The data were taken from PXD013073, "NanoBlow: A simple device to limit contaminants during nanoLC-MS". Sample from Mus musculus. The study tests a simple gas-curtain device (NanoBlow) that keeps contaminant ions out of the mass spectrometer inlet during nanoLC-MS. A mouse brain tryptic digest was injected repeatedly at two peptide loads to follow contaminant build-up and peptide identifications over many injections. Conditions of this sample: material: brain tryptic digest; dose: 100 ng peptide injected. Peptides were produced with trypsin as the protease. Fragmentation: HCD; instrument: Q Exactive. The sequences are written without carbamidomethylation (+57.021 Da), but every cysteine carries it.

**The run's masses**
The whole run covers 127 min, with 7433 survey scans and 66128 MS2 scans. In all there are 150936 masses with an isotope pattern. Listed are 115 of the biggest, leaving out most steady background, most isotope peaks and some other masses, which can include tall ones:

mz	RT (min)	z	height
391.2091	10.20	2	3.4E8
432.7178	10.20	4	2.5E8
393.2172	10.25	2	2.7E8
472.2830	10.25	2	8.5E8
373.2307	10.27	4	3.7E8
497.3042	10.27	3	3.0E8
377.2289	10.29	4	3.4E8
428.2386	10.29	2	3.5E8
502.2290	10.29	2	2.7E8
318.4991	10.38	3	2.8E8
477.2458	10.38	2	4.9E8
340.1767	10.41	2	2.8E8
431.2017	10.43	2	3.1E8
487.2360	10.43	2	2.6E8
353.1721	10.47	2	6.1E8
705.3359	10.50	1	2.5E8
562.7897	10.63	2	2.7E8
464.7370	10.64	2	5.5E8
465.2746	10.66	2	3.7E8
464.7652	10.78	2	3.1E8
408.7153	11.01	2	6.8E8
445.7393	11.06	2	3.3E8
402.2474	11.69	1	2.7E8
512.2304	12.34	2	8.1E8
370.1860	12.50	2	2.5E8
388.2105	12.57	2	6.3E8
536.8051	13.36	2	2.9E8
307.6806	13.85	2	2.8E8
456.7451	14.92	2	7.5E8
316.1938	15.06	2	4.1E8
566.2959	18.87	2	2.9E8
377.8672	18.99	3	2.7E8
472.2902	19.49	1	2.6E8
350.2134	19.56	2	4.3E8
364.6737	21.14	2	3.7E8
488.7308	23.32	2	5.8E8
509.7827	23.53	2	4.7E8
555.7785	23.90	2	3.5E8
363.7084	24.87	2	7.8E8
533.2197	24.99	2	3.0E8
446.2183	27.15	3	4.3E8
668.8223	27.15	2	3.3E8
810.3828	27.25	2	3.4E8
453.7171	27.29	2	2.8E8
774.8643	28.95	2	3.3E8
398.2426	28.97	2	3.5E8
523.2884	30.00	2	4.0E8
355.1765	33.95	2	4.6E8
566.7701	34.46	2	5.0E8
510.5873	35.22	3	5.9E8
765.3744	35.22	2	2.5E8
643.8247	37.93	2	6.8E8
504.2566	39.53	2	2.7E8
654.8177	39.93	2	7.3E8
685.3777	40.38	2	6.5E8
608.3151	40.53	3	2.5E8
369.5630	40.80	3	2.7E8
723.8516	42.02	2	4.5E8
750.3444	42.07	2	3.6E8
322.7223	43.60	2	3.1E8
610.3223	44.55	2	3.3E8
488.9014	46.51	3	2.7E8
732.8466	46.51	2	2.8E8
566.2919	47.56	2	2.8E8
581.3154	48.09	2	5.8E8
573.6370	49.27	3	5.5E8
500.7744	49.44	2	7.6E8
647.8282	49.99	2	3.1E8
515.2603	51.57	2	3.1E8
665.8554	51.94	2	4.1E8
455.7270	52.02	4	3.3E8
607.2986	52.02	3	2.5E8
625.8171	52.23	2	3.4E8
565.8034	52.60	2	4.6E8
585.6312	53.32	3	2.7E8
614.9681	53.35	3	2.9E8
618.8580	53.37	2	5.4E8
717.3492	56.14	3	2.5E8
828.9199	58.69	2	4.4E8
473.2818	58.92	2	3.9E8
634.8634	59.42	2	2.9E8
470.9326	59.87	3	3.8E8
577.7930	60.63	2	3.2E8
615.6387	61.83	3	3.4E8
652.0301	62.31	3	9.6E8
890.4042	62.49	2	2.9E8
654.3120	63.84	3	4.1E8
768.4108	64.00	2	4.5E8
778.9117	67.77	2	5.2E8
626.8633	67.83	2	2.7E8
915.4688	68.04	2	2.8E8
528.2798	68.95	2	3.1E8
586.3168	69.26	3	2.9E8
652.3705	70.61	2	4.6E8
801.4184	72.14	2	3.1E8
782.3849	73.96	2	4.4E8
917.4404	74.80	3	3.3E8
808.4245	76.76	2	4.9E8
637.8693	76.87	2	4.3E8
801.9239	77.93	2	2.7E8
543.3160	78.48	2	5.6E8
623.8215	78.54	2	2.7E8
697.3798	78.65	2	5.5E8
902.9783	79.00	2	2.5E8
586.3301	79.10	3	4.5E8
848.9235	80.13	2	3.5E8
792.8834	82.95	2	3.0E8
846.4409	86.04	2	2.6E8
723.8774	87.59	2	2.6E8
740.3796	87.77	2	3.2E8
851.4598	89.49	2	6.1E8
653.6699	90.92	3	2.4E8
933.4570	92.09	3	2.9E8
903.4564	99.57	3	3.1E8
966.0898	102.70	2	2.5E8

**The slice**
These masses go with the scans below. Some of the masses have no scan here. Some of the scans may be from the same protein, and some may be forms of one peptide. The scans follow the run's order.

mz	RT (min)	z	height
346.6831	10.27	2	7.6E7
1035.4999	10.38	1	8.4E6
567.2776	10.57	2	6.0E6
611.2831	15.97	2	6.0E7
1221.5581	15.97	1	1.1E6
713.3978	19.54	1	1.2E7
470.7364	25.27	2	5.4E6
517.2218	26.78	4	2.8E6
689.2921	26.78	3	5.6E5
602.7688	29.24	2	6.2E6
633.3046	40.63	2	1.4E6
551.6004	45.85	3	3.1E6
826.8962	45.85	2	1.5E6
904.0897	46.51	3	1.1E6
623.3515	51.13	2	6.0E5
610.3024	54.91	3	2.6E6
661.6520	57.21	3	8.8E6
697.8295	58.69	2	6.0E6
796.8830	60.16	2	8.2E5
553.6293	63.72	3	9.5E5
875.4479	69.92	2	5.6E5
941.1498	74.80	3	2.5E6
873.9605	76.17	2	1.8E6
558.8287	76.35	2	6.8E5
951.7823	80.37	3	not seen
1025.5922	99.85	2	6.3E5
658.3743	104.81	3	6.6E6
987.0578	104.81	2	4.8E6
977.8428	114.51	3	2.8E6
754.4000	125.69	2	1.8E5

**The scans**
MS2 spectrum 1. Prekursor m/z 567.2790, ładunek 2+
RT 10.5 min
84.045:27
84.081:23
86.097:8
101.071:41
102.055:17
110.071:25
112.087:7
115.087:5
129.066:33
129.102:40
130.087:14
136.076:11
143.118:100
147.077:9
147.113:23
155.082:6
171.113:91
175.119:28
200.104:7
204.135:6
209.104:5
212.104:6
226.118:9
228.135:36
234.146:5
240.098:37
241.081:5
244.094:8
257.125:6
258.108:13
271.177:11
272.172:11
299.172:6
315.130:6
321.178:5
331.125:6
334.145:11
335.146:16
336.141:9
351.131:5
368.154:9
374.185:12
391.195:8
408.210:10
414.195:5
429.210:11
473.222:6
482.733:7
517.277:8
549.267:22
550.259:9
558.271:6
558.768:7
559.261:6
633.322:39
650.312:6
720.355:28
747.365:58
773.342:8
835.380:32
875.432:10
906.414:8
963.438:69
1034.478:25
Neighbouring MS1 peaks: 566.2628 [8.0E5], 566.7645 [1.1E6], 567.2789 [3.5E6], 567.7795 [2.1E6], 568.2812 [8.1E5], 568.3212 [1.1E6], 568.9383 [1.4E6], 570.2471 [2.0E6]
Best match: VAGADSPQSSSK
Certainty: very strong, 99%
Close rivals: none
From: Isoleucine--tRNA ligase, mitochondrial (Iars2, Q8BIJ6)
Annotated peaks:
ion	m/z
y_1 +K	147.11
y_2 +S	234.15
y_3 +S	321.18
y_4 +S	408.21
y_6 +PQ	633.32
y_7 +S	720.36
y_8 +D	835.38
y_9 +A	906.41
y_10 +G	963.44
y_11 +A	1034.48
b_2 +VA	171.11
b_3 +G	228.14
b_4 +A	299.17
b_5 +D	414.20
y_1-H2O	129.10
y_1-NH3	130.09
y_10-H2O++	473.22
a_2	143.12
a_4	271.18
prec-H2O++	558.27
prec-NH3++	558.77
int. AG	129.07
int. AGA	200.10
int. PQ	226.12
int. GAD	244.09
int. AGAD	315.13
int. GADS	331.13
immonium Q-NH3	84.05
immonium K-NH3	84.08
immonium Q	101.07

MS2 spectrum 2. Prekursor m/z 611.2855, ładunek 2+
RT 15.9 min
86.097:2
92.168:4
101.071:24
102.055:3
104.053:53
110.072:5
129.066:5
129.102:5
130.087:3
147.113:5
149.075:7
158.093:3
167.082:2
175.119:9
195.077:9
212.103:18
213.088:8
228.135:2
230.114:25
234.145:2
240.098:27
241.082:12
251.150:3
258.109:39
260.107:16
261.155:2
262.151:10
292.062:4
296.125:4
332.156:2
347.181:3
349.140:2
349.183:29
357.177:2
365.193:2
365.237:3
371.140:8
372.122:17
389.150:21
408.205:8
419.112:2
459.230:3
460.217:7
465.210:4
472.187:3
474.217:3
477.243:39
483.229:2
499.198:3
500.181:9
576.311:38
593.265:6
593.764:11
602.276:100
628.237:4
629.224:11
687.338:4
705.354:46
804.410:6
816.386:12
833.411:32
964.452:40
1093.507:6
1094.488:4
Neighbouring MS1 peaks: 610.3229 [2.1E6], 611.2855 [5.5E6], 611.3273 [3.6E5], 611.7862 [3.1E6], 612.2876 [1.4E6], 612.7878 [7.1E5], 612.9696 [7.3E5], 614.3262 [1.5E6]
Best match: QEMQEVQSSR
Certainty: very strong, 99%
Close rivals: none
From: Heterogeneous nuclear ribonucleoproteins A2/B1 (Hnrnpa2b1, O88569)
Annotated peaks:
ion	m/z
y_1 +R	175.12
y_2 +S	262.15
y_3 +S	349.18
y_4 +Q	477.24
y_5 +V	576.31
y_6 +E	705.35
y_7 +Q	833.41
y_8 +M	964.45
b_2 +QE	258.11
b_3 +M	389.15
y_1-NH3	158.09
y_3-NH3	332.16
y_4-H2O	459.23
y_4-NH3	460.22
y_6-H2O	687.34
y_7-NH3	816.39
y_7-H2O++	408.21
y_8-NH3++	474.22
b_2-H2O	240.10
b_2-NH3	241.08
b_3-H2O	371.14
b_3-NH3	372.12
b_4-H2O	499.20
b_4-NH3	500.18
b_5-H2O	628.24
b_5-NH3	629.22
a_1	101.07
a_2	230.11
prec-H2O++	602.28
int. VQ	228.14
int. MQ	260.11
int. QEV	357.18
immonium E	102.06
immonium M	104.05

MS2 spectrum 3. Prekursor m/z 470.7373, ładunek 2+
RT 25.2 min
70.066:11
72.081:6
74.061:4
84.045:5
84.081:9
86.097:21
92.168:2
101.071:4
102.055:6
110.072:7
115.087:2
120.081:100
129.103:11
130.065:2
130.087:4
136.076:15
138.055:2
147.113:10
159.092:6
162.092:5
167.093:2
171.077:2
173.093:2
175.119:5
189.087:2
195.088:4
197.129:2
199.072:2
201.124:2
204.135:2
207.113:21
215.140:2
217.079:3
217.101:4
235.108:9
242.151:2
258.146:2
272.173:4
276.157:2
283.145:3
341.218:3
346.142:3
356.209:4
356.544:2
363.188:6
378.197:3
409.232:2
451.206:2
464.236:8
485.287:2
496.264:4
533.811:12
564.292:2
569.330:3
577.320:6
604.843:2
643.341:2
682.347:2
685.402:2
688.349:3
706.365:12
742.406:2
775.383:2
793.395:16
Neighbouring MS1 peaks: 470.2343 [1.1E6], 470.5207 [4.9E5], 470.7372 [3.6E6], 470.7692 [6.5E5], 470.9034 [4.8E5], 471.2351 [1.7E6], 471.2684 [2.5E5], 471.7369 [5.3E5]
Best match: FSELTSEK
Certainty: very strong, 99%
Close rivals: none
From: T-complex protein 1 subunit epsilon (Cct5, P80316)
Annotated peaks:
ion	m/z
y_1 +K	147.11
y_2 +E	276.16
y_3 +S	363.19
y_4 +T	464.24
y_5 +L	577.32
y_6 +E	706.37
y_7 +S	793.40
b_2 +FS	235.11
y_1-H2O	129.10
y_1-NH3	130.09
y_2-H2O	258.15
y_6-H2O	688.35
y_7-H2O	775.38
b_2-H2O	217.10
b_3-H2O	346.14
a_2	207.11
int. TS-H2O	171.08
int. TS	189.09
int. LT-H2O	197.13
int. LT	215.14
immonium T	74.06
immonium E-H2O	84.05
immonium K-NH3	84.08
immonium L/I	86.10
immonium E	102.06
immonium F	120.08

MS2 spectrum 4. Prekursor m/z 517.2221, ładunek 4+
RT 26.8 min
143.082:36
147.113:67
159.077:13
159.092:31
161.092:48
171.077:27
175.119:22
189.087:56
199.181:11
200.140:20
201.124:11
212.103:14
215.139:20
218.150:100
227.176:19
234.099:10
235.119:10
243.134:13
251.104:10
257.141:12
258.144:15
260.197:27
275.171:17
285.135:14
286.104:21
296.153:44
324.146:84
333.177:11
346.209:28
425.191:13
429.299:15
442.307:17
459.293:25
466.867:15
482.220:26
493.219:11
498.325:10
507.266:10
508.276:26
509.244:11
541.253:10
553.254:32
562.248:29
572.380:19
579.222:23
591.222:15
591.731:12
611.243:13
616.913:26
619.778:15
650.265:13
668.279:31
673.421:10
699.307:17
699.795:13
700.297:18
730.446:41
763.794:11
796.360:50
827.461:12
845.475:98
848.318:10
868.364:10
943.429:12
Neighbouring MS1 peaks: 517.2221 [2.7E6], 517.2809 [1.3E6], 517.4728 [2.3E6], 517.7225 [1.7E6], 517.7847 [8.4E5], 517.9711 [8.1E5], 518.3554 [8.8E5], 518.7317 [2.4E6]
Best match: HWTGADCGTHFPHNDDAK
Certainty: very strong, 99%
Close rivals: none
From: Disintegrin and metalloproteinase domain-containing protein 22 (Adam22, Q9R1V6)
Annotated peaks:
ion	m/z
y_1 +K	147.11
y_2 +A	218.15
y_3 +D	333.18
y_5 +ND	562.25
y_6 +H	699.31
y_7 +P	796.36
y_8 +F	943.43
y_11++ +GTH	619.78
y_12++ +C	699.80
y_12+++	466.87
b_2 +HW	324.15
b_3 +T	425.19
b_4 +G	482.22
b_5 +A	553.25
b_6 +D	668.28
b_16+++	616.91
y_2-H2O	200.14
y_2-NH3	201.12
b_6-H2O	650.27
a_2	296.15
int. TG	159.08
int. PH	235.12
int. HF-CO	257.14
int. HF	285.14
immonium W	159.09
y_12++ iso1	700.30

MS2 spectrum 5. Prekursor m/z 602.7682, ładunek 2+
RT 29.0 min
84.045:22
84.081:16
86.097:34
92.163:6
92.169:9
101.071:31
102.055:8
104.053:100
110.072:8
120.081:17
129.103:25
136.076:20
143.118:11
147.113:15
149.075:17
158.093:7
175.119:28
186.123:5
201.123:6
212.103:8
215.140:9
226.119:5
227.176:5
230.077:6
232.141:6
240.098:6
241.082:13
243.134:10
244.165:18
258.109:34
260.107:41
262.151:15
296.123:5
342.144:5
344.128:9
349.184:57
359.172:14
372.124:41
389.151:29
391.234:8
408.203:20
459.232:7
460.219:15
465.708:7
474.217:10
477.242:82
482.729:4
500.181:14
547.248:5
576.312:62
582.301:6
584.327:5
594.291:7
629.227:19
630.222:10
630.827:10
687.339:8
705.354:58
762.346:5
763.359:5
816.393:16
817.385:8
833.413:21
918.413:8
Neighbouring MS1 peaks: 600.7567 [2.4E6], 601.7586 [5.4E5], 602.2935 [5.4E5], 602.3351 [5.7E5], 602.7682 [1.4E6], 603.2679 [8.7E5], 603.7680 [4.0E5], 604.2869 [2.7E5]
Relative to scan 2, the neutral mass is about 17.03 Da lighter. Shared peaks include that scan's y_1, y_2, y_3, y_4, y_5, y_6 and y_7. Moved by the same mass: scan 2's b_3 to 372.12.
Best match: [-17.0265]-QEMQEVQSSR
Certainty: very strong, 99%
Close rivals: none
From: Heterogeneous nuclear ribonucleoproteins A2/B1 (Hnrnpa2b1, O88569)
Annotated peaks:
ion	m/z
y_1 +R	175.12
y_2 +S	262.15
y_3 +S	349.18
y_4 +Q	477.24
y_5 +V	576.31
y_6 +E	705.35
y_7 +Q	833.41
y_8++ +M	482.73
y_9++ +E	547.25
b_2 +[-17.0265]-QE	241.08
b_3 +M	372.12
b_4 +Q	500.18
b_5 +E	629.23
y_1-NH3	158.09
y_4-H2O	459.23
y_4-NH3	460.22
y_6-H2O	687.34
y_7-NH3	816.39
y_7-H2O++	408.20
y_8-NH3++	474.22
a_1	84.05
a_3	344.13
int. QE-H2O	240.10
int. QE	258.11
int. MQ	260.11
int. EMQ	389.15
immonium Q	101.07
immonium E	102.06
immonium M	104.05

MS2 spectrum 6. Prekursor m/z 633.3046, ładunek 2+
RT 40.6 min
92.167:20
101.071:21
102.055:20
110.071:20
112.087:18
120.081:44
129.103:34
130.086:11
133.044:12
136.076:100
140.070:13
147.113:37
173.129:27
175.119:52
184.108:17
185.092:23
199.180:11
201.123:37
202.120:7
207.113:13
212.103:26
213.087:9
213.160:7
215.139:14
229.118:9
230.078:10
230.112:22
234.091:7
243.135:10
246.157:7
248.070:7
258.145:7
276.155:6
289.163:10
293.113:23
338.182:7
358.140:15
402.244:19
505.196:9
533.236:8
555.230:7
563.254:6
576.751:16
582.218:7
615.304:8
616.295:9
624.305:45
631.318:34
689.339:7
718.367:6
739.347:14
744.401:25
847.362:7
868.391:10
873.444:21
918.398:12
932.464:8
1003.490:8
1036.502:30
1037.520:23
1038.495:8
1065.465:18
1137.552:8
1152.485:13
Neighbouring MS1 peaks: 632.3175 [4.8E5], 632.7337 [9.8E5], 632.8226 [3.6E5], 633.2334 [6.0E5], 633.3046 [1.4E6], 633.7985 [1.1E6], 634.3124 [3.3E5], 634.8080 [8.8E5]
Best match: QTYELNDLNR
Certainty: strong, 90%
Close rivals: none
From: Phospholipid phosphatase-related protein type 4 (Plppr4, Q7TME0)
Annotated peaks:
ion	m/z
y_1 +R	175.12
y_2 +N	289.16
y_3 +L	402.24
y_5 +ND	631.32
y_6 +L	744.40
y_7 +E	873.44
y_8 +Y	1036.50
y_9 +T	1137.55
b_2 +QT	230.11
b_2-H2O	212.10
b_2-NH3	213.09
b_4-NH3	505.20
b_7-NH3	847.36
a_1	101.07
a_2	202.12
prec-H2O++	624.31
immonium E	102.06
immonium R-NH3	112.09
immonium Y	136.08

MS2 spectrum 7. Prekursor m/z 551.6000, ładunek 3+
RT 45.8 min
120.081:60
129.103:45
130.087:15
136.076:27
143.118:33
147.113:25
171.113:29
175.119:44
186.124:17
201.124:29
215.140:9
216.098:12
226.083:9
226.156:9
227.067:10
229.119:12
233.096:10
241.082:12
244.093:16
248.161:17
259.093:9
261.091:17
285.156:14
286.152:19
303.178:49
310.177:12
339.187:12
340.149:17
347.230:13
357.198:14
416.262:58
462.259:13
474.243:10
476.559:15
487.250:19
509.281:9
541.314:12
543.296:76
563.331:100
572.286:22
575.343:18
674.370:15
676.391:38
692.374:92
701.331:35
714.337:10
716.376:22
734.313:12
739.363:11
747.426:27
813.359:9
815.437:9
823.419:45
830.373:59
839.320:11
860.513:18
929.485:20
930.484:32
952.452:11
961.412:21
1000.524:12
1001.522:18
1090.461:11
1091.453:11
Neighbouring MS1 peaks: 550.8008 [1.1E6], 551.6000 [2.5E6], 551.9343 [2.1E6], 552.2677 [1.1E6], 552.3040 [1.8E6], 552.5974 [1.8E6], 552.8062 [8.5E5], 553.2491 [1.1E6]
Best match: KPMSQEEMEFIQR
Certainty: very strong, 99%
Close rivals: none
From: Alpha-ketoglutarate dehydrogenase component 4 (Kgd4, Q9CQX8)
Annotated peaks:
ion	m/z
y_1 +R	175.12
y_2 +Q	303.18
y_3 +I	416.26
y_4 +F	563.33
y_5 +E	692.37
y_6 +M	823.42
y_7 +E	952.45
b_2 +KP	226.16
b_3 +M	357.20
b_5 +SQ	572.29
b_6 +E	701.33
b_7 +E	830.37
b_8 +M	961.41
b_9 +E	1090.46
y_2-NH3	286.15
y_5-H2O	674.37
b_3-H2O	339.19
int. SQ	216.10
int. EM-CO	233.10
int. EE-H2O	241.08
int. EE	259.09
int. EM	261.09
immonium F	120.08

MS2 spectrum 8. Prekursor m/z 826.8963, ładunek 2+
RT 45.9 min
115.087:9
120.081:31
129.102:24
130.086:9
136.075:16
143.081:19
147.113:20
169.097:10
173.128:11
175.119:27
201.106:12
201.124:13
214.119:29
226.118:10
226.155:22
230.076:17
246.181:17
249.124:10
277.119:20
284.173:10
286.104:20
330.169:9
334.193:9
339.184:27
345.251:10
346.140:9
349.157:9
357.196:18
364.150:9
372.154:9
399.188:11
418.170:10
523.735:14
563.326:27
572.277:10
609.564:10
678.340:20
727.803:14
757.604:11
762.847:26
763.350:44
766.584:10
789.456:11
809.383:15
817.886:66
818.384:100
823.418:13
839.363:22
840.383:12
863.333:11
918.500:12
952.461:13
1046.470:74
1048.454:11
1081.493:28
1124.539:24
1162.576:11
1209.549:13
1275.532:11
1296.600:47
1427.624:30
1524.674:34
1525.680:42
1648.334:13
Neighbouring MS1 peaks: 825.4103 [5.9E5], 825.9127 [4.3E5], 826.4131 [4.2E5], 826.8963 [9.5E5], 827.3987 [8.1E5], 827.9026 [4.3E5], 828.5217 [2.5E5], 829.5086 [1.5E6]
The same neutral mass as scan 7, at another charge and at about the same time. Recurring here: that scan's b_2, b_3, b_5, y_1, y_4, y_6 and y_7.
Best match: KPMSQEEMEFIQR
Certainty: very strong, 99%
Close rivals: none
From: Alpha-ketoglutarate dehydrogenase component 4 (Kgd4, Q9CQX8)
Annotated peaks:
ion	m/z
y_1 +R	175.12
y_4 +FIQ	563.33
y_6 +ME	823.42
y_7 +E	952.46
y_8 +E	1081.49
y_9 +Q	1209.55
y_10 +S	1296.60
y_11 +M	1427.62
y_12 +P	1524.67
y_12++	762.85
b_2 +KP	226.16
b_3 +M	357.20
b_5 +SQ	572.28
b_3-H2O	339.18
prec-H2O++	817.89
prec-NH3++	818.38
int. EF-CO	249.12
int. EF	277.12
immonium F	120.08
y_12++ iso1	763.35
y_12 iso1	1525.68

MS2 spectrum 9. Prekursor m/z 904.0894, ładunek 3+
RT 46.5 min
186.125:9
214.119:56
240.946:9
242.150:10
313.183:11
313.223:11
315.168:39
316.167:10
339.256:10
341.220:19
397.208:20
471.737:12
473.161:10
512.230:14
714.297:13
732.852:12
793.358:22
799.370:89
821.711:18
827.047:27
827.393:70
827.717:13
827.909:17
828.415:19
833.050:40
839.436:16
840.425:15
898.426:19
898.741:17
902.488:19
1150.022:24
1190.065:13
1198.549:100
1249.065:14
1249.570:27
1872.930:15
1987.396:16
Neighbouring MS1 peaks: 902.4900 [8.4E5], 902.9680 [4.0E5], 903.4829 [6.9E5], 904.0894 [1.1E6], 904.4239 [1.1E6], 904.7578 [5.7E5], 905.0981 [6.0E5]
Best match: VNTPGSQEEDSRPSSAQLLSDDSYK
Certainty: strong, 90%
Close rivals: none
From: 480-kDa ankyrinG (Ank3, W6PPR4)
Annotated peaks:
ion	m/z
y_3 +SYK	397.21
y_4 +D	512.23
y_6 +SD	714.30
y_7 +L	827.39
y_21++	1150.02
y_22++ +P	1198.55
y_22+++	799.37
y_23++ +T	1249.07
y_23+++	833.05
b_2 +VN	214.12
b_3 +T	315.17
a_2	186.13
prec-NH3+++	898.43
int. QL	242.15
y_23++ iso1	1249.57

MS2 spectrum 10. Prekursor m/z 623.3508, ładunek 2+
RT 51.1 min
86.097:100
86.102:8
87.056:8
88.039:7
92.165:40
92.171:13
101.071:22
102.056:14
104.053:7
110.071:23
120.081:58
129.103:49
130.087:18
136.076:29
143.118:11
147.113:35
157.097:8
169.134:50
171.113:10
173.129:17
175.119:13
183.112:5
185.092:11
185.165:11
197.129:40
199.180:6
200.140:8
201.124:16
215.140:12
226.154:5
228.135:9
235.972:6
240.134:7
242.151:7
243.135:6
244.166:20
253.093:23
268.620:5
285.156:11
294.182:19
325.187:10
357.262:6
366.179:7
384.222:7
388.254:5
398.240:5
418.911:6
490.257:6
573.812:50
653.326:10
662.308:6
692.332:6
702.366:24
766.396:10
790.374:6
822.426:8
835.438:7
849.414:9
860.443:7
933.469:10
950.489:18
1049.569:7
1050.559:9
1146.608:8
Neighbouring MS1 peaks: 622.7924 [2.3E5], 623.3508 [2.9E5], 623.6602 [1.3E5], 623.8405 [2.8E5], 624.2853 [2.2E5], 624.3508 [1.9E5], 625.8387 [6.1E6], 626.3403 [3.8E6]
Best match: VPVQNDVTVFK
Certainty: very strong, 99%
Close rivals: none
From: 480-kDa ankyrinG (Ank3, W6PPR4)
Annotated peaks:
ion	m/z
y_1 +K	147.11
y_2 +F	294.18
y_7	822.43
y_8 +Q	950.49
y_9 +V	1049.57
y_10 +P	1146.61
y_10++	573.81
b_2 +VP	197.13
b_6	653.33
y_1-H2O	129.10
y_1-NH3	130.09
y_8-NH3	933.47
b_8-H2O	835.44
a_2	169.13
int. PVQ	325.19
immonium N	87.06
immonium D	88.04
immonium Q	101.07
immonium F	120.08

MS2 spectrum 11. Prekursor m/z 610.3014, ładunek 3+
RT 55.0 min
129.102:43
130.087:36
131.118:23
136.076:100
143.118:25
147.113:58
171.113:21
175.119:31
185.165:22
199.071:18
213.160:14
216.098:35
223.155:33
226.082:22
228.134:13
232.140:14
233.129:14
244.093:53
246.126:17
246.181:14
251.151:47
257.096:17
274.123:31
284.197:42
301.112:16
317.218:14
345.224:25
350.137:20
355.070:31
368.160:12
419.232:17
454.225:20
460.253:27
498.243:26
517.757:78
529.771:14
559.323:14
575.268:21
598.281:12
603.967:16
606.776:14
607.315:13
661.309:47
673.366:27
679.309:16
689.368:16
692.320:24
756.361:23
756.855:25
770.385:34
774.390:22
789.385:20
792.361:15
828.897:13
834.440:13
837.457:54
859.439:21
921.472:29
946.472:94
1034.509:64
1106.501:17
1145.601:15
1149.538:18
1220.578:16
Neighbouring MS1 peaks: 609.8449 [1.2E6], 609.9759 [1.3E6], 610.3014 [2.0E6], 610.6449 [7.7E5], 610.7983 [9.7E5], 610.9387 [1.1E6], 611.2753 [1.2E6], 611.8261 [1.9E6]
Best match: HLNLEYHSSMIADAVK selected as M+1
Certainty: strong, 90%
Close rivals: none
From: Isocitrate dehydrogenase [NAD] subunit, mitochondrial (Idh3b, Q91VA7)
Annotated peaks:
ion	m/z
y_1 +K	147.11
y_2 +V	246.18
y_3 +A	317.22
y_8	834.44
y_9 +S	921.47
y_10++ +H	529.77
y_14++	789.39
b_2 +HL	251.15
b_5 +NLE	607.32
b_6 +Y	770.39
b_7++ +H	454.23
b_10++ +SSM	606.78
y_1-H2O	129.10
y_1-NH3	130.09
a_2	223.16
prec-H2O+++	603.97
immonium Y	136.08

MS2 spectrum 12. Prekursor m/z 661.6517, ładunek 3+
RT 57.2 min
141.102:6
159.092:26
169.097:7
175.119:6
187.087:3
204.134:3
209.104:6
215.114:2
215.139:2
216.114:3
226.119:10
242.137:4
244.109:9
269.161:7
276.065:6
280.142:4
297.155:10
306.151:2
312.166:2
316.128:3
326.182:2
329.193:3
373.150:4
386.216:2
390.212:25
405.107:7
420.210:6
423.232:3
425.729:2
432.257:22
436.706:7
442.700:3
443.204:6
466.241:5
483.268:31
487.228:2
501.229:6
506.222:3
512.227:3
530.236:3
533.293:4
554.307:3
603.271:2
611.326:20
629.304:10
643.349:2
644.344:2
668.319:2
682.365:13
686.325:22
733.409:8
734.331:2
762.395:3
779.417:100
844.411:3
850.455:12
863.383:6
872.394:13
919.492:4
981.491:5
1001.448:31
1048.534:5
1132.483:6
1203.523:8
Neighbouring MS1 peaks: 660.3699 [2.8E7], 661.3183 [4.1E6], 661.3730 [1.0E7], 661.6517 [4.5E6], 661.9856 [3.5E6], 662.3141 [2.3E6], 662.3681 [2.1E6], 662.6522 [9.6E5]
Best match: HAAYSVGWEMAPAGAPGPGR selected as M+1
Certainty: strong, 90%
Close rivals: none
From: Immunoglobulin superfamily member 8 (Igsf8, Q8R366)
Annotated peaks:
ion	m/z
y_1 +R	175.12
y_3 +PG	329.19
y_4 +G	386.22
y_5 +P	483.27
y_5++	242.14
y_6 +A	554.31
y_7 +G	611.33
y_8 +A	682.37
y_9 +P	779.42
y_9++	390.21
y_10 +A	850.46
y_10++	425.73
y_11 +M	981.49
b_2 +HA	209.10
b_3 +A	280.14
b_4 +Y	443.20
b_5 +S	530.24
b_6 +V	629.30
b_7 +G	686.33
b_8++ +W	436.71
b_9 +E	1001.45
b_9++	501.23
b_10 +M	1132.48
b_11 +A	1203.52
y_2-NH3	215.11
y_3-NH3	312.17
y_5-NH3	466.24
y_9-NH3	762.40
b_5-H2O	512.23
b_6-H2O++	306.15
b_7-H2O	668.32
int. AP-CO	141.10
int. AP	169.10
int. GW-CO	216.11
int. PAG	226.12
int. GW	244.11
int. APAG	297.16
int. WE	316.13
int. GWE	373.15
immonium W	159.09

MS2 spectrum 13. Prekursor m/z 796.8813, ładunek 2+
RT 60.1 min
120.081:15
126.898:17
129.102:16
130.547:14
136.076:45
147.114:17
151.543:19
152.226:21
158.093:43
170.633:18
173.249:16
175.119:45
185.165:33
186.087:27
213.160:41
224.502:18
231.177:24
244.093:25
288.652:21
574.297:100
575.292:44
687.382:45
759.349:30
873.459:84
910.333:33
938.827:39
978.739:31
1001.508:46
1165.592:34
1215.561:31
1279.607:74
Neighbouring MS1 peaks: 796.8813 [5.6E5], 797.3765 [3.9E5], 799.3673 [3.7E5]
Best match: NAQDYQWIGLNDR
Certainty: very strong, 99%
Close rivals: none
From: Aggrecan core protein (Acan, Q61282)
Annotated peaks:
ion	m/z
y_1 +R	175.12
y_5	574.30
y_6 +I	687.38
y_7 +W	873.46
y_8 +Q	1001.51
y_10 +DY	1279.61
b_2 +NA	186.09
a_2	158.09
int. QD	244.09
immonium Y	136.08

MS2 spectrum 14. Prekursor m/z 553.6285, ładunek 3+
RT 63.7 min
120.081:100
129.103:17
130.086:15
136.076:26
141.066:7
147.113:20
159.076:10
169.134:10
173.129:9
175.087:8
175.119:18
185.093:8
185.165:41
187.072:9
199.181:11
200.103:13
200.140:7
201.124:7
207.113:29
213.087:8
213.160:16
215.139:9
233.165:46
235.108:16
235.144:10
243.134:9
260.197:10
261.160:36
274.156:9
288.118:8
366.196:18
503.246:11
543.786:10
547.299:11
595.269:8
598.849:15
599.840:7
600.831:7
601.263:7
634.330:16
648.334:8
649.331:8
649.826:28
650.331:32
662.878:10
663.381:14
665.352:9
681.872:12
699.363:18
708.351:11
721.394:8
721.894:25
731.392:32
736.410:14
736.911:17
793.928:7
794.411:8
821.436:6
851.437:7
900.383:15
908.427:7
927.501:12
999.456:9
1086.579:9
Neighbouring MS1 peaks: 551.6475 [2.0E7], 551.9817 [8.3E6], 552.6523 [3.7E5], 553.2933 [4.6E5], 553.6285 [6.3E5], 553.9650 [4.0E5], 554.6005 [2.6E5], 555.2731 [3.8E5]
Best match: ADFQLRPVPSGFAPR selected as M+1
Certainty: moderate, 70%
Close rivals: ADFQ[+0.9840]LRPVPSGFAPR (very weak, 15%)
From: Protein tweety homolog 1 (Ttyh1, Q9D3A9)
Annotated peaks for the leading candidate:
ion	m/z
y_1 +R	175.12
y_5	547.30
y_5++	274.16
y_6 +S	634.33
y_11++	598.85
y_12++ +Q	662.88
y_13++ +F	736.41
y_14++ +D	793.93
b_2 +AD	187.07
b_6	731.39
b_6++	366.20
b_8 +PV	927.50
b_12-H2O++	649.33
b_12-NH3++	649.83
a_2	159.08
immonium F	120.08
b_12-NH3++ iso1	650.33
y_12++ iso1	663.38
y_13++ iso1	736.91

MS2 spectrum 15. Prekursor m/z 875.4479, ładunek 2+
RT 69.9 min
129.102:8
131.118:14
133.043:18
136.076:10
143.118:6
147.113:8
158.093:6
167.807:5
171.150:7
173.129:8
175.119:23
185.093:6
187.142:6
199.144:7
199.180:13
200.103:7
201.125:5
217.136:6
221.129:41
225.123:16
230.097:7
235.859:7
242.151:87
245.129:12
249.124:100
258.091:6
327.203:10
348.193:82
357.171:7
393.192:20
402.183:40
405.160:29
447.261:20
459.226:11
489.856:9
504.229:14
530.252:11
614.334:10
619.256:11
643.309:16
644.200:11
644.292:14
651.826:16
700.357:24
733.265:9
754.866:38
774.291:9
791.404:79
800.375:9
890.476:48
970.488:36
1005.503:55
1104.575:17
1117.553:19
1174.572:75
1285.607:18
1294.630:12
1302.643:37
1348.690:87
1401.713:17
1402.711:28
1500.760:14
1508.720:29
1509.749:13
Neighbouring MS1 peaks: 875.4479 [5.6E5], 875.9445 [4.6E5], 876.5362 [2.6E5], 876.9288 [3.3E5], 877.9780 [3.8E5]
Best match: LQCPFVDVPTGTYPR
Certainty: very strong, 98%
Close rivals: none
From: Rho GTPase-activating protein 5 (Arhgap5, P97393)
Annotated peaks:
ion	m/z
y_1 +R	175.12
y_7	791.40
y_8 +V	890.48
y_9 +D	1005.50
y_10 +V	1104.58
y_12 +PF	1348.69
y_13 +C	1508.72
y_13++	754.87
b_2 +LQ	242.15
b_3 +C	402.18
y_1-NH3	158.09
b_2-NH3	225.12
int. CPF	405.16
int. PFVD	459.23
int. CPFV	504.23
immonium C(cam)	133.04
immonium Y	136.08

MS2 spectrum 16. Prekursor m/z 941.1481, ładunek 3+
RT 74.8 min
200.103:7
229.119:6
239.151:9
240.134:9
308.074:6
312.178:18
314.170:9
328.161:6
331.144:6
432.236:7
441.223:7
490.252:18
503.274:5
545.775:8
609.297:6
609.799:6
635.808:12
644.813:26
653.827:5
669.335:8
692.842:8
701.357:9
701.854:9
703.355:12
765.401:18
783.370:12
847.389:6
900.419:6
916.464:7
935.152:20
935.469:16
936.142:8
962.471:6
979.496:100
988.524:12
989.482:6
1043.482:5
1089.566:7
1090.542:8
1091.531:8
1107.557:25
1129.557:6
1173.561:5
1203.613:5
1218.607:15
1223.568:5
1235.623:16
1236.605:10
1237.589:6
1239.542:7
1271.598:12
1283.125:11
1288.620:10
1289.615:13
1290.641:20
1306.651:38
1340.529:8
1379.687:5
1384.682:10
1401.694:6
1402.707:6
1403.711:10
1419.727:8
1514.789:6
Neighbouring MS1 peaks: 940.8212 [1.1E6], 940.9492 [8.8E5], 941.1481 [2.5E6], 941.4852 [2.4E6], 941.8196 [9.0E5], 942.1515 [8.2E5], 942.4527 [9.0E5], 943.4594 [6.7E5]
Best match: QKEVNENFAIDLIAQQPVNEVEHR selected as M+1
Certainty: strong, 90%
Close rivals: none
From: NADH dehydrogenase [ubiquinone] iron-sulfur protein 6, mitochondrial (Ndufs6, P52503)
Annotated peaks:
ion	m/z
y_2 +HR	312.18
y_3 +E	441.22
y_5 +EV	669.34
y_6 +N	783.37
y_8 +PV	979.50
y_8++	490.25
y_9 +Q	1107.56
y_10 +Q	1235.62
y_11 +A	1306.65
y_11++	653.83
y_12 +I	1419.73
b_8	989.48
b_11 +AID	1288.62
b_11++	644.81
b_12 +L	1401.69
b_12++	701.36
b_13 +I	1514.79
y_8-NH3	962.47
y_9-NH3	1090.54
y_9-NH3++	545.78
y_10-NH3	1218.61
y_10-H2O++	609.30
y_10-NH3++	609.80
y_11-NH3	1289.62
y_12-NH3	1402.71
y_12-NH3++	701.85
b_2-H2O	239.15
b_2-NH3	240.13
b_9-NH3	1043.48
b_11-NH3	1271.60
b_11-H2O++	635.81
b_12-NH3	1384.68
b_12-NH3++	692.84
prec-NH3+++	935.15
int. AQ	200.10
int. EV	229.12
int. AQQ	328.16
y_12-NH3 iso1	1403.71

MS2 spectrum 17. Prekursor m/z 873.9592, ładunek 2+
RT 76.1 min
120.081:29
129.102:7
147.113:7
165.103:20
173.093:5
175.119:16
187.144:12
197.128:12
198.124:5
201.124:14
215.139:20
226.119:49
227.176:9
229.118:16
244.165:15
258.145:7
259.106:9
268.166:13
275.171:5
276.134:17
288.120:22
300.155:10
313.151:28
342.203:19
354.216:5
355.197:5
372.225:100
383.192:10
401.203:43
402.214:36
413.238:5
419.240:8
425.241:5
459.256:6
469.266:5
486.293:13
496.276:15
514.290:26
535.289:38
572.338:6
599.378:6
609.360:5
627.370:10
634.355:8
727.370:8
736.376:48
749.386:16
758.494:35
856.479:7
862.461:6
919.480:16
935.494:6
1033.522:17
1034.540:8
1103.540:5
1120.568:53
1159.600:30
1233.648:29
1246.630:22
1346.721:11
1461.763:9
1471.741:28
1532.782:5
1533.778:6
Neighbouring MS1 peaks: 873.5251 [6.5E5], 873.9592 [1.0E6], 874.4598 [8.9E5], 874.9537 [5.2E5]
Best match: ITADLLSNGIDVYPQK
Certainty: strong, 90%
Close rivals: none
From: Septin-9 (Septin9, Q80UG5)
Annotated peaks:
ion	m/z
y_1 +K	147.11
y_2 +Q	275.17
y_3 +P	372.23
y_4 +Y	535.29
y_5 +V	634.36
y_6 +D	749.39
y_7 +I	862.46
y_8 +G	919.48
y_9 +N	1033.52
y_10 +S	1120.57
y_11 +L	1233.65
y_12 +L	1346.72
y_13 +D	1461.76
y_14 +A	1532.78
b_2 +IT	215.14
b_4 +AD	401.20
b_5 +L	514.29
b_6 +L	627.37
y_1-H2O	129.10
y_2-NH3	258.15
y_3-H2O	354.22
y_3-NH3	355.20
y_10-NH3	1103.54
b_2-H2O	197.13
b_3-H2O	268.17
b_4-H2O	383.19
b_5-H2O	496.28
b_6-H2O	609.36
a_2	187.14
a_5	486.29
a_6	599.38
int. TA	173.09
int. PQ-CO	198.12
int. LS	201.12
int. PQ	226.12
int. LL	227.18
int. DL	229.12
int. SNG	259.11
int. TAD	288.12
int. ADL	300.16
int. DLL	342.20
int. ADLL	413.24
y_14 iso1	1533.78

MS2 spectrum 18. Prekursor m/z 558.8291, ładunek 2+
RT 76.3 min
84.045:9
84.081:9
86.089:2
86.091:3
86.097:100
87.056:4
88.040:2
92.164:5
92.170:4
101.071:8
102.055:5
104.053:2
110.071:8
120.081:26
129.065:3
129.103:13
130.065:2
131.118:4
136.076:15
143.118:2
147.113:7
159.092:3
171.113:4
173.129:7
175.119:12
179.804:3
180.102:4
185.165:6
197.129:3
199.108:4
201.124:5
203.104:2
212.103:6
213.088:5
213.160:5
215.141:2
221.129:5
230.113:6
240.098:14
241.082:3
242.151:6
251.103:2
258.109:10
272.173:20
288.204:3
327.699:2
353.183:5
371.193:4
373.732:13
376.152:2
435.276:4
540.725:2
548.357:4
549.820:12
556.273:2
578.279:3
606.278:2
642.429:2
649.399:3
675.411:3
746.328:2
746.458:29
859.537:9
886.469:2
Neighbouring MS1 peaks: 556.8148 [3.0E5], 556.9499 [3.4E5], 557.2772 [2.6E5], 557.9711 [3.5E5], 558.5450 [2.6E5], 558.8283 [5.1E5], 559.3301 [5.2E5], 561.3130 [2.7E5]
Best match: QELPTLFLR
Certainty: very strong, 99%
Close rivals: none
From: Uncharacterized protein (2310061I04Rik, Q3UM69)
Annotated peaks:
ion	m/z
y_1 +R	175.12
y_2 +L	288.20
y_3 +F	435.28
y_4 +L	548.36
y_5 +T	649.40
y_6 +P	746.46
y_6++	373.73
y_7 +L	859.54
b_2 +QE	258.11
b_3 +L	371.19
b_2-H2O	240.10
b_2-NH3	241.08
b_3-H2O	353.18
a_1	101.07
a_2	230.11
prec-H2O++	549.82
int. PT-CO	171.11
int. TL-H2O	197.13
int. PT	199.11
int. TL	215.14
immonium E-H2O	84.05
immonium L/I	86.10
immonium E	102.06
immonium F	120.08

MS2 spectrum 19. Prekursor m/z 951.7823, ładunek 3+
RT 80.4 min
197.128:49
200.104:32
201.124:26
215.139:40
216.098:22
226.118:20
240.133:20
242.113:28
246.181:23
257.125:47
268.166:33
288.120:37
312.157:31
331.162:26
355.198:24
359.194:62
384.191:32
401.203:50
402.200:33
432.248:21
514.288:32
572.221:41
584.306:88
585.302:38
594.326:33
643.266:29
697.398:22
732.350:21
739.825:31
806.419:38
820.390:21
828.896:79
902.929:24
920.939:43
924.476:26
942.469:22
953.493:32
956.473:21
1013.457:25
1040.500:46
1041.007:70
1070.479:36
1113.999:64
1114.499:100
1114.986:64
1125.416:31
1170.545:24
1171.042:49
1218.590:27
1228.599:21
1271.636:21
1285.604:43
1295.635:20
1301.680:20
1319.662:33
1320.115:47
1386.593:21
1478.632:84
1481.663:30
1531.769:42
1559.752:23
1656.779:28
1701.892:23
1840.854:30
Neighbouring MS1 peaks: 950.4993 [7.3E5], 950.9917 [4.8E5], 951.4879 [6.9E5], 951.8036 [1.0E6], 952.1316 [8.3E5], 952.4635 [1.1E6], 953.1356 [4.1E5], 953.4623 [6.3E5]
Relative to scan 17, this peptide measures about 1106.42 Da heavier. Shared peaks include scan 17's b_2, b_4 and b_5. Moved by the same mass: that scan's y_3 to 1478.63 (y_12 here).
Best match: ITADLLSNGIDVYPQKEFDEDAEDR
Certainty: strong, 90%
Close rivals: none
From: Septin-9 (Septin9, Q80UG5)
Annotated peaks:
ion	m/z
y_12	1478.63
y_12++	739.83
y_17++	1013.46
y_18++ +N	1070.48
y_19++ +S	1114.00
y_20++ +L	1170.55
y_23++ +ADL	1320.12
b_2 +IT	215.14
b_4 +AD	401.20
b_5 +L	514.29
b_2-H2O	197.13
b_3-H2O	268.17
int. TAD	288.12
y_19++ iso1	1114.50
y_20++ iso1	1171.04

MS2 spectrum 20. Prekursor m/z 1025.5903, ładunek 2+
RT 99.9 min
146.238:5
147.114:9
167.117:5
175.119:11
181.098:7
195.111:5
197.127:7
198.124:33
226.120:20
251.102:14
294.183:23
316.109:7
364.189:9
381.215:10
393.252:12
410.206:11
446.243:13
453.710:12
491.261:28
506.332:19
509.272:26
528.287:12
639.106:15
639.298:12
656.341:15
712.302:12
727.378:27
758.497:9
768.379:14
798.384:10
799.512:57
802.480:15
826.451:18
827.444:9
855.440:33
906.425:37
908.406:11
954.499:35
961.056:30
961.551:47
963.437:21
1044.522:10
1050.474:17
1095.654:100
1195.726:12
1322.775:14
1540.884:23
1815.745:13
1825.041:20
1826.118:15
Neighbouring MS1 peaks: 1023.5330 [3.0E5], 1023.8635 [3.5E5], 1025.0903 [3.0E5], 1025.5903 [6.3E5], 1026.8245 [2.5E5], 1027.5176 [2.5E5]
Best match: no confident match

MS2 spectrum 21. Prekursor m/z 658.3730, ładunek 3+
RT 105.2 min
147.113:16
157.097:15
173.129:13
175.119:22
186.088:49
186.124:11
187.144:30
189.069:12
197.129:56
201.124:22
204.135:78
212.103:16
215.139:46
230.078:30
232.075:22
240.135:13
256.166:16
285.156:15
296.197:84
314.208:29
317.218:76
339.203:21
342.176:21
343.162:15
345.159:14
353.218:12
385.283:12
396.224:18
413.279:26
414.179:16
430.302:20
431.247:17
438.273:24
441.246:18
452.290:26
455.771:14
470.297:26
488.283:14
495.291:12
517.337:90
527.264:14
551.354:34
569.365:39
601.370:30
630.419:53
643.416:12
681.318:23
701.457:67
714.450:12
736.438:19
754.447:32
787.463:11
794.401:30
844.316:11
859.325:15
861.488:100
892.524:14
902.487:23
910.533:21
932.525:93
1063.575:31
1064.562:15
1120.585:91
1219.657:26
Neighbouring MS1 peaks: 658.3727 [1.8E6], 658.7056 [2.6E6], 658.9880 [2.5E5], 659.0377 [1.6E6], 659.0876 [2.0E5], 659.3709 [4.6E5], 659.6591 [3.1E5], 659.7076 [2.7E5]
Best match: ITVVGVGQVGMACAISILGK
Certainty: very strong, 99%
Close rivals: none
From: L-lactate dehydrogenase B chain (Ldhb, P16125)
Annotated peaks:
ion	m/z
y_1 +K	147.11
y_2 +G	204.14
y_3 +L	317.22
y_4 +I	430.30
y_5 +S	517.34
y_6 +I	630.42
y_7 +A	701.46
y_8 +C	861.49
y_8++	431.25
y_9 +A	932.53
y_10 +M	1063.58
y_11 +G	1120.59
y_12 +V	1219.66
b_2 +IT	215.14
b_3 +V	314.21
b_4 +V	413.28
b_5 +G	470.30
b_6 +V	569.37
b_8 +GQ	754.45
b_10 +VG	910.53
y_2-H2O	186.12
b_2-H2O	197.13
b_3-H2O	296.20
b_5-H2O	452.29
b_6-H2O	551.35
b_8-H2O	736.44
b_10-H2O	892.52
a_2	187.14
a_4	385.28
int. VG	157.10
int. TV-CO	173.13
int. GQ	186.09
int. GM	189.07
int. TV	201.12
int. AC	232.08
int. VVG	256.17
int. VGQ	285.16
int. GVGQ	342.18
int. CAI	345.16

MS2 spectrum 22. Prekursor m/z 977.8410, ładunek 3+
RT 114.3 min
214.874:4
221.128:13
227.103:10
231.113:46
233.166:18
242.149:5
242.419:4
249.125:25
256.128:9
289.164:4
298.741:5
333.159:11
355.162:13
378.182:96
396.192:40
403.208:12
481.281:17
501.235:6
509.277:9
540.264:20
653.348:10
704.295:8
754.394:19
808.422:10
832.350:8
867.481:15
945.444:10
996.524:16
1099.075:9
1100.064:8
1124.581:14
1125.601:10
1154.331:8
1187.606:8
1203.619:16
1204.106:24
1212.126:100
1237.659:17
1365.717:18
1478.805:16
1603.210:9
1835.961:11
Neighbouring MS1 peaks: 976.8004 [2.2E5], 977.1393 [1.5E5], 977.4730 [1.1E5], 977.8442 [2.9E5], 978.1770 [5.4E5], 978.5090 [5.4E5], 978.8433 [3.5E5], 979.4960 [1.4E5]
Best match: FTFIPEQSFDQLLQLQEITLHNNR
Certainty: very strong, 99%
Close rivals: none
From: Oligodendrocyte-myelin glycoprotein (Omg, Q63912)
Annotated peaks:
ion	m/z
y_2 +NR	289.16
y_3 +N	403.21
y_4 +H	540.26
y_5 +L	653.35
y_6 +T	754.39
y_7 +I	867.48
y_8 +E	996.52
y_9 +Q	1124.58
y_10 +L	1237.66
y_11 +Q	1365.72
y_12 +L	1478.81
y_18++	1099.08
y_20++ +PE	1212.13
b_2 +FT	249.13
b_3 +F	396.19
b_4 +I	509.28
y_20-NH3++	1203.62
b_2-H2O	231.11
b_3-H2O	378.18
a_2	221.13
a_4	481.28
int. PE	227.10
int. QL	242.15
int. PEQ	355.16

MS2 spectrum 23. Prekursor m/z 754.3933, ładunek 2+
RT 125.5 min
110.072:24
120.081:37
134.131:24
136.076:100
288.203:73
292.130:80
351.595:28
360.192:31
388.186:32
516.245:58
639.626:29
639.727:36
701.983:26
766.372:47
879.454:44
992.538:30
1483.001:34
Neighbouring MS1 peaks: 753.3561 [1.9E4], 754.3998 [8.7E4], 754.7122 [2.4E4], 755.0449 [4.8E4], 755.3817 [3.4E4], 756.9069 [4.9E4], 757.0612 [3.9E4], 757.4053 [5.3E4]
Best match: [-17.0265]-QLYQILTDFDIR
Certainty: strong, 90%
Close rivals: none
From: Casein kinase II subunit alpha' (Csnk2a2, O54833)
Annotated peaks:
ion	m/z
y_2 +IR	288.20
y_6	766.37
y_7 +L	879.45
y_8 +I	992.54
b_3 +[-17.0265]-QLY	388.19
b_4 +Q	516.25
a_3	360.19
int. YQ	292.13
immonium F	120.08
immonium Y	136.08

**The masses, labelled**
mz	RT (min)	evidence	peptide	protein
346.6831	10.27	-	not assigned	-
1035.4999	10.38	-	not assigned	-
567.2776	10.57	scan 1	VAGADSPQSSSK	Iars2
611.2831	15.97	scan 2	QEMQEVQSSR	Hnrnpa2b1
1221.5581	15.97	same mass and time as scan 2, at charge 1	QEMQEVQSSR	Hnrnpa2b1
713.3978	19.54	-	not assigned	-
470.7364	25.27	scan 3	FSELTSEK	Cct5
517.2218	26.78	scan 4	HWTGADCGTHFPHNDDAK	Adam22
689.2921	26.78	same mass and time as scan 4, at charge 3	HWTGADCGTHFPHNDDAK	Adam22
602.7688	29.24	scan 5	[-17.0265]-QEMQEVQSSR	Hnrnpa2b1
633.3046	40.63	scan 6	QTYELNDLNR	Plppr4
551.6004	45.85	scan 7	KPMSQEEMEFIQR	Kgd4
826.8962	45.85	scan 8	KPMSQEEMEFIQR	Kgd4
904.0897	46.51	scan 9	VNTPGSQEEDSRPSSAQLLSDDSYK	Ank3
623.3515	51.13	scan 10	VPVQNDVTVFK	Ank3
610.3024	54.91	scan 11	HLNLEYHSSMIADAVK selected as M+1	Idh3b
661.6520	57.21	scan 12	HAAYSVGWEMAPAGAPGPGR selected as M+1	Igsf8
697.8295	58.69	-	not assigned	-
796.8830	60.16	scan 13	NAQDYQWIGLNDR	Acan
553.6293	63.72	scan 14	ADFQLRPVPSGFAPR selected as M+1 (uncertain)	Ttyh1
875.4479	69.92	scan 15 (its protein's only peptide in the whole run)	LQCPFVDVPTGTYPR	Arhgap5 (rests on one peptide)
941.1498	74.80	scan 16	QKEVNENFAIDLIAQQPVNEVEHR selected as M+1	Ndufs6
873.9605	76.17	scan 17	ITADLLSNGIDVYPQK	Septin9
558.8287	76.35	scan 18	QELPTLFLR	Uncharacterized protein (Q3UM69)
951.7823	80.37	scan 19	ITADLLSNGIDVYPQKEFDEDAEDR	Septin9
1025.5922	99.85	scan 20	not assigned	-
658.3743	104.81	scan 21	ITVVGVGQVGMACAISILGK	Ldhb
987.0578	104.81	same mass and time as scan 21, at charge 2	ITVVGVGQVGMACAISILGK	Ldhb
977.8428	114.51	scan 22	FTFIPEQSFDQLLQLQEITLHNNR	Omg
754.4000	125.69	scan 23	[-17.0265]-QLYQILTDFDIR	Csnk2a2

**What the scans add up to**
- Scans 9 and 10: 2 peptides of 480-kDa ankyrinG (Ank3, W6PPR4). These scans cover residues 2402-2426 and 2769-2779 of its 4332 residues.
- Scans 17 and 19: 2 peptides of Septin-9 (Septin9, Q80UG5). These scans cover residues 459-483 of its 583 residues.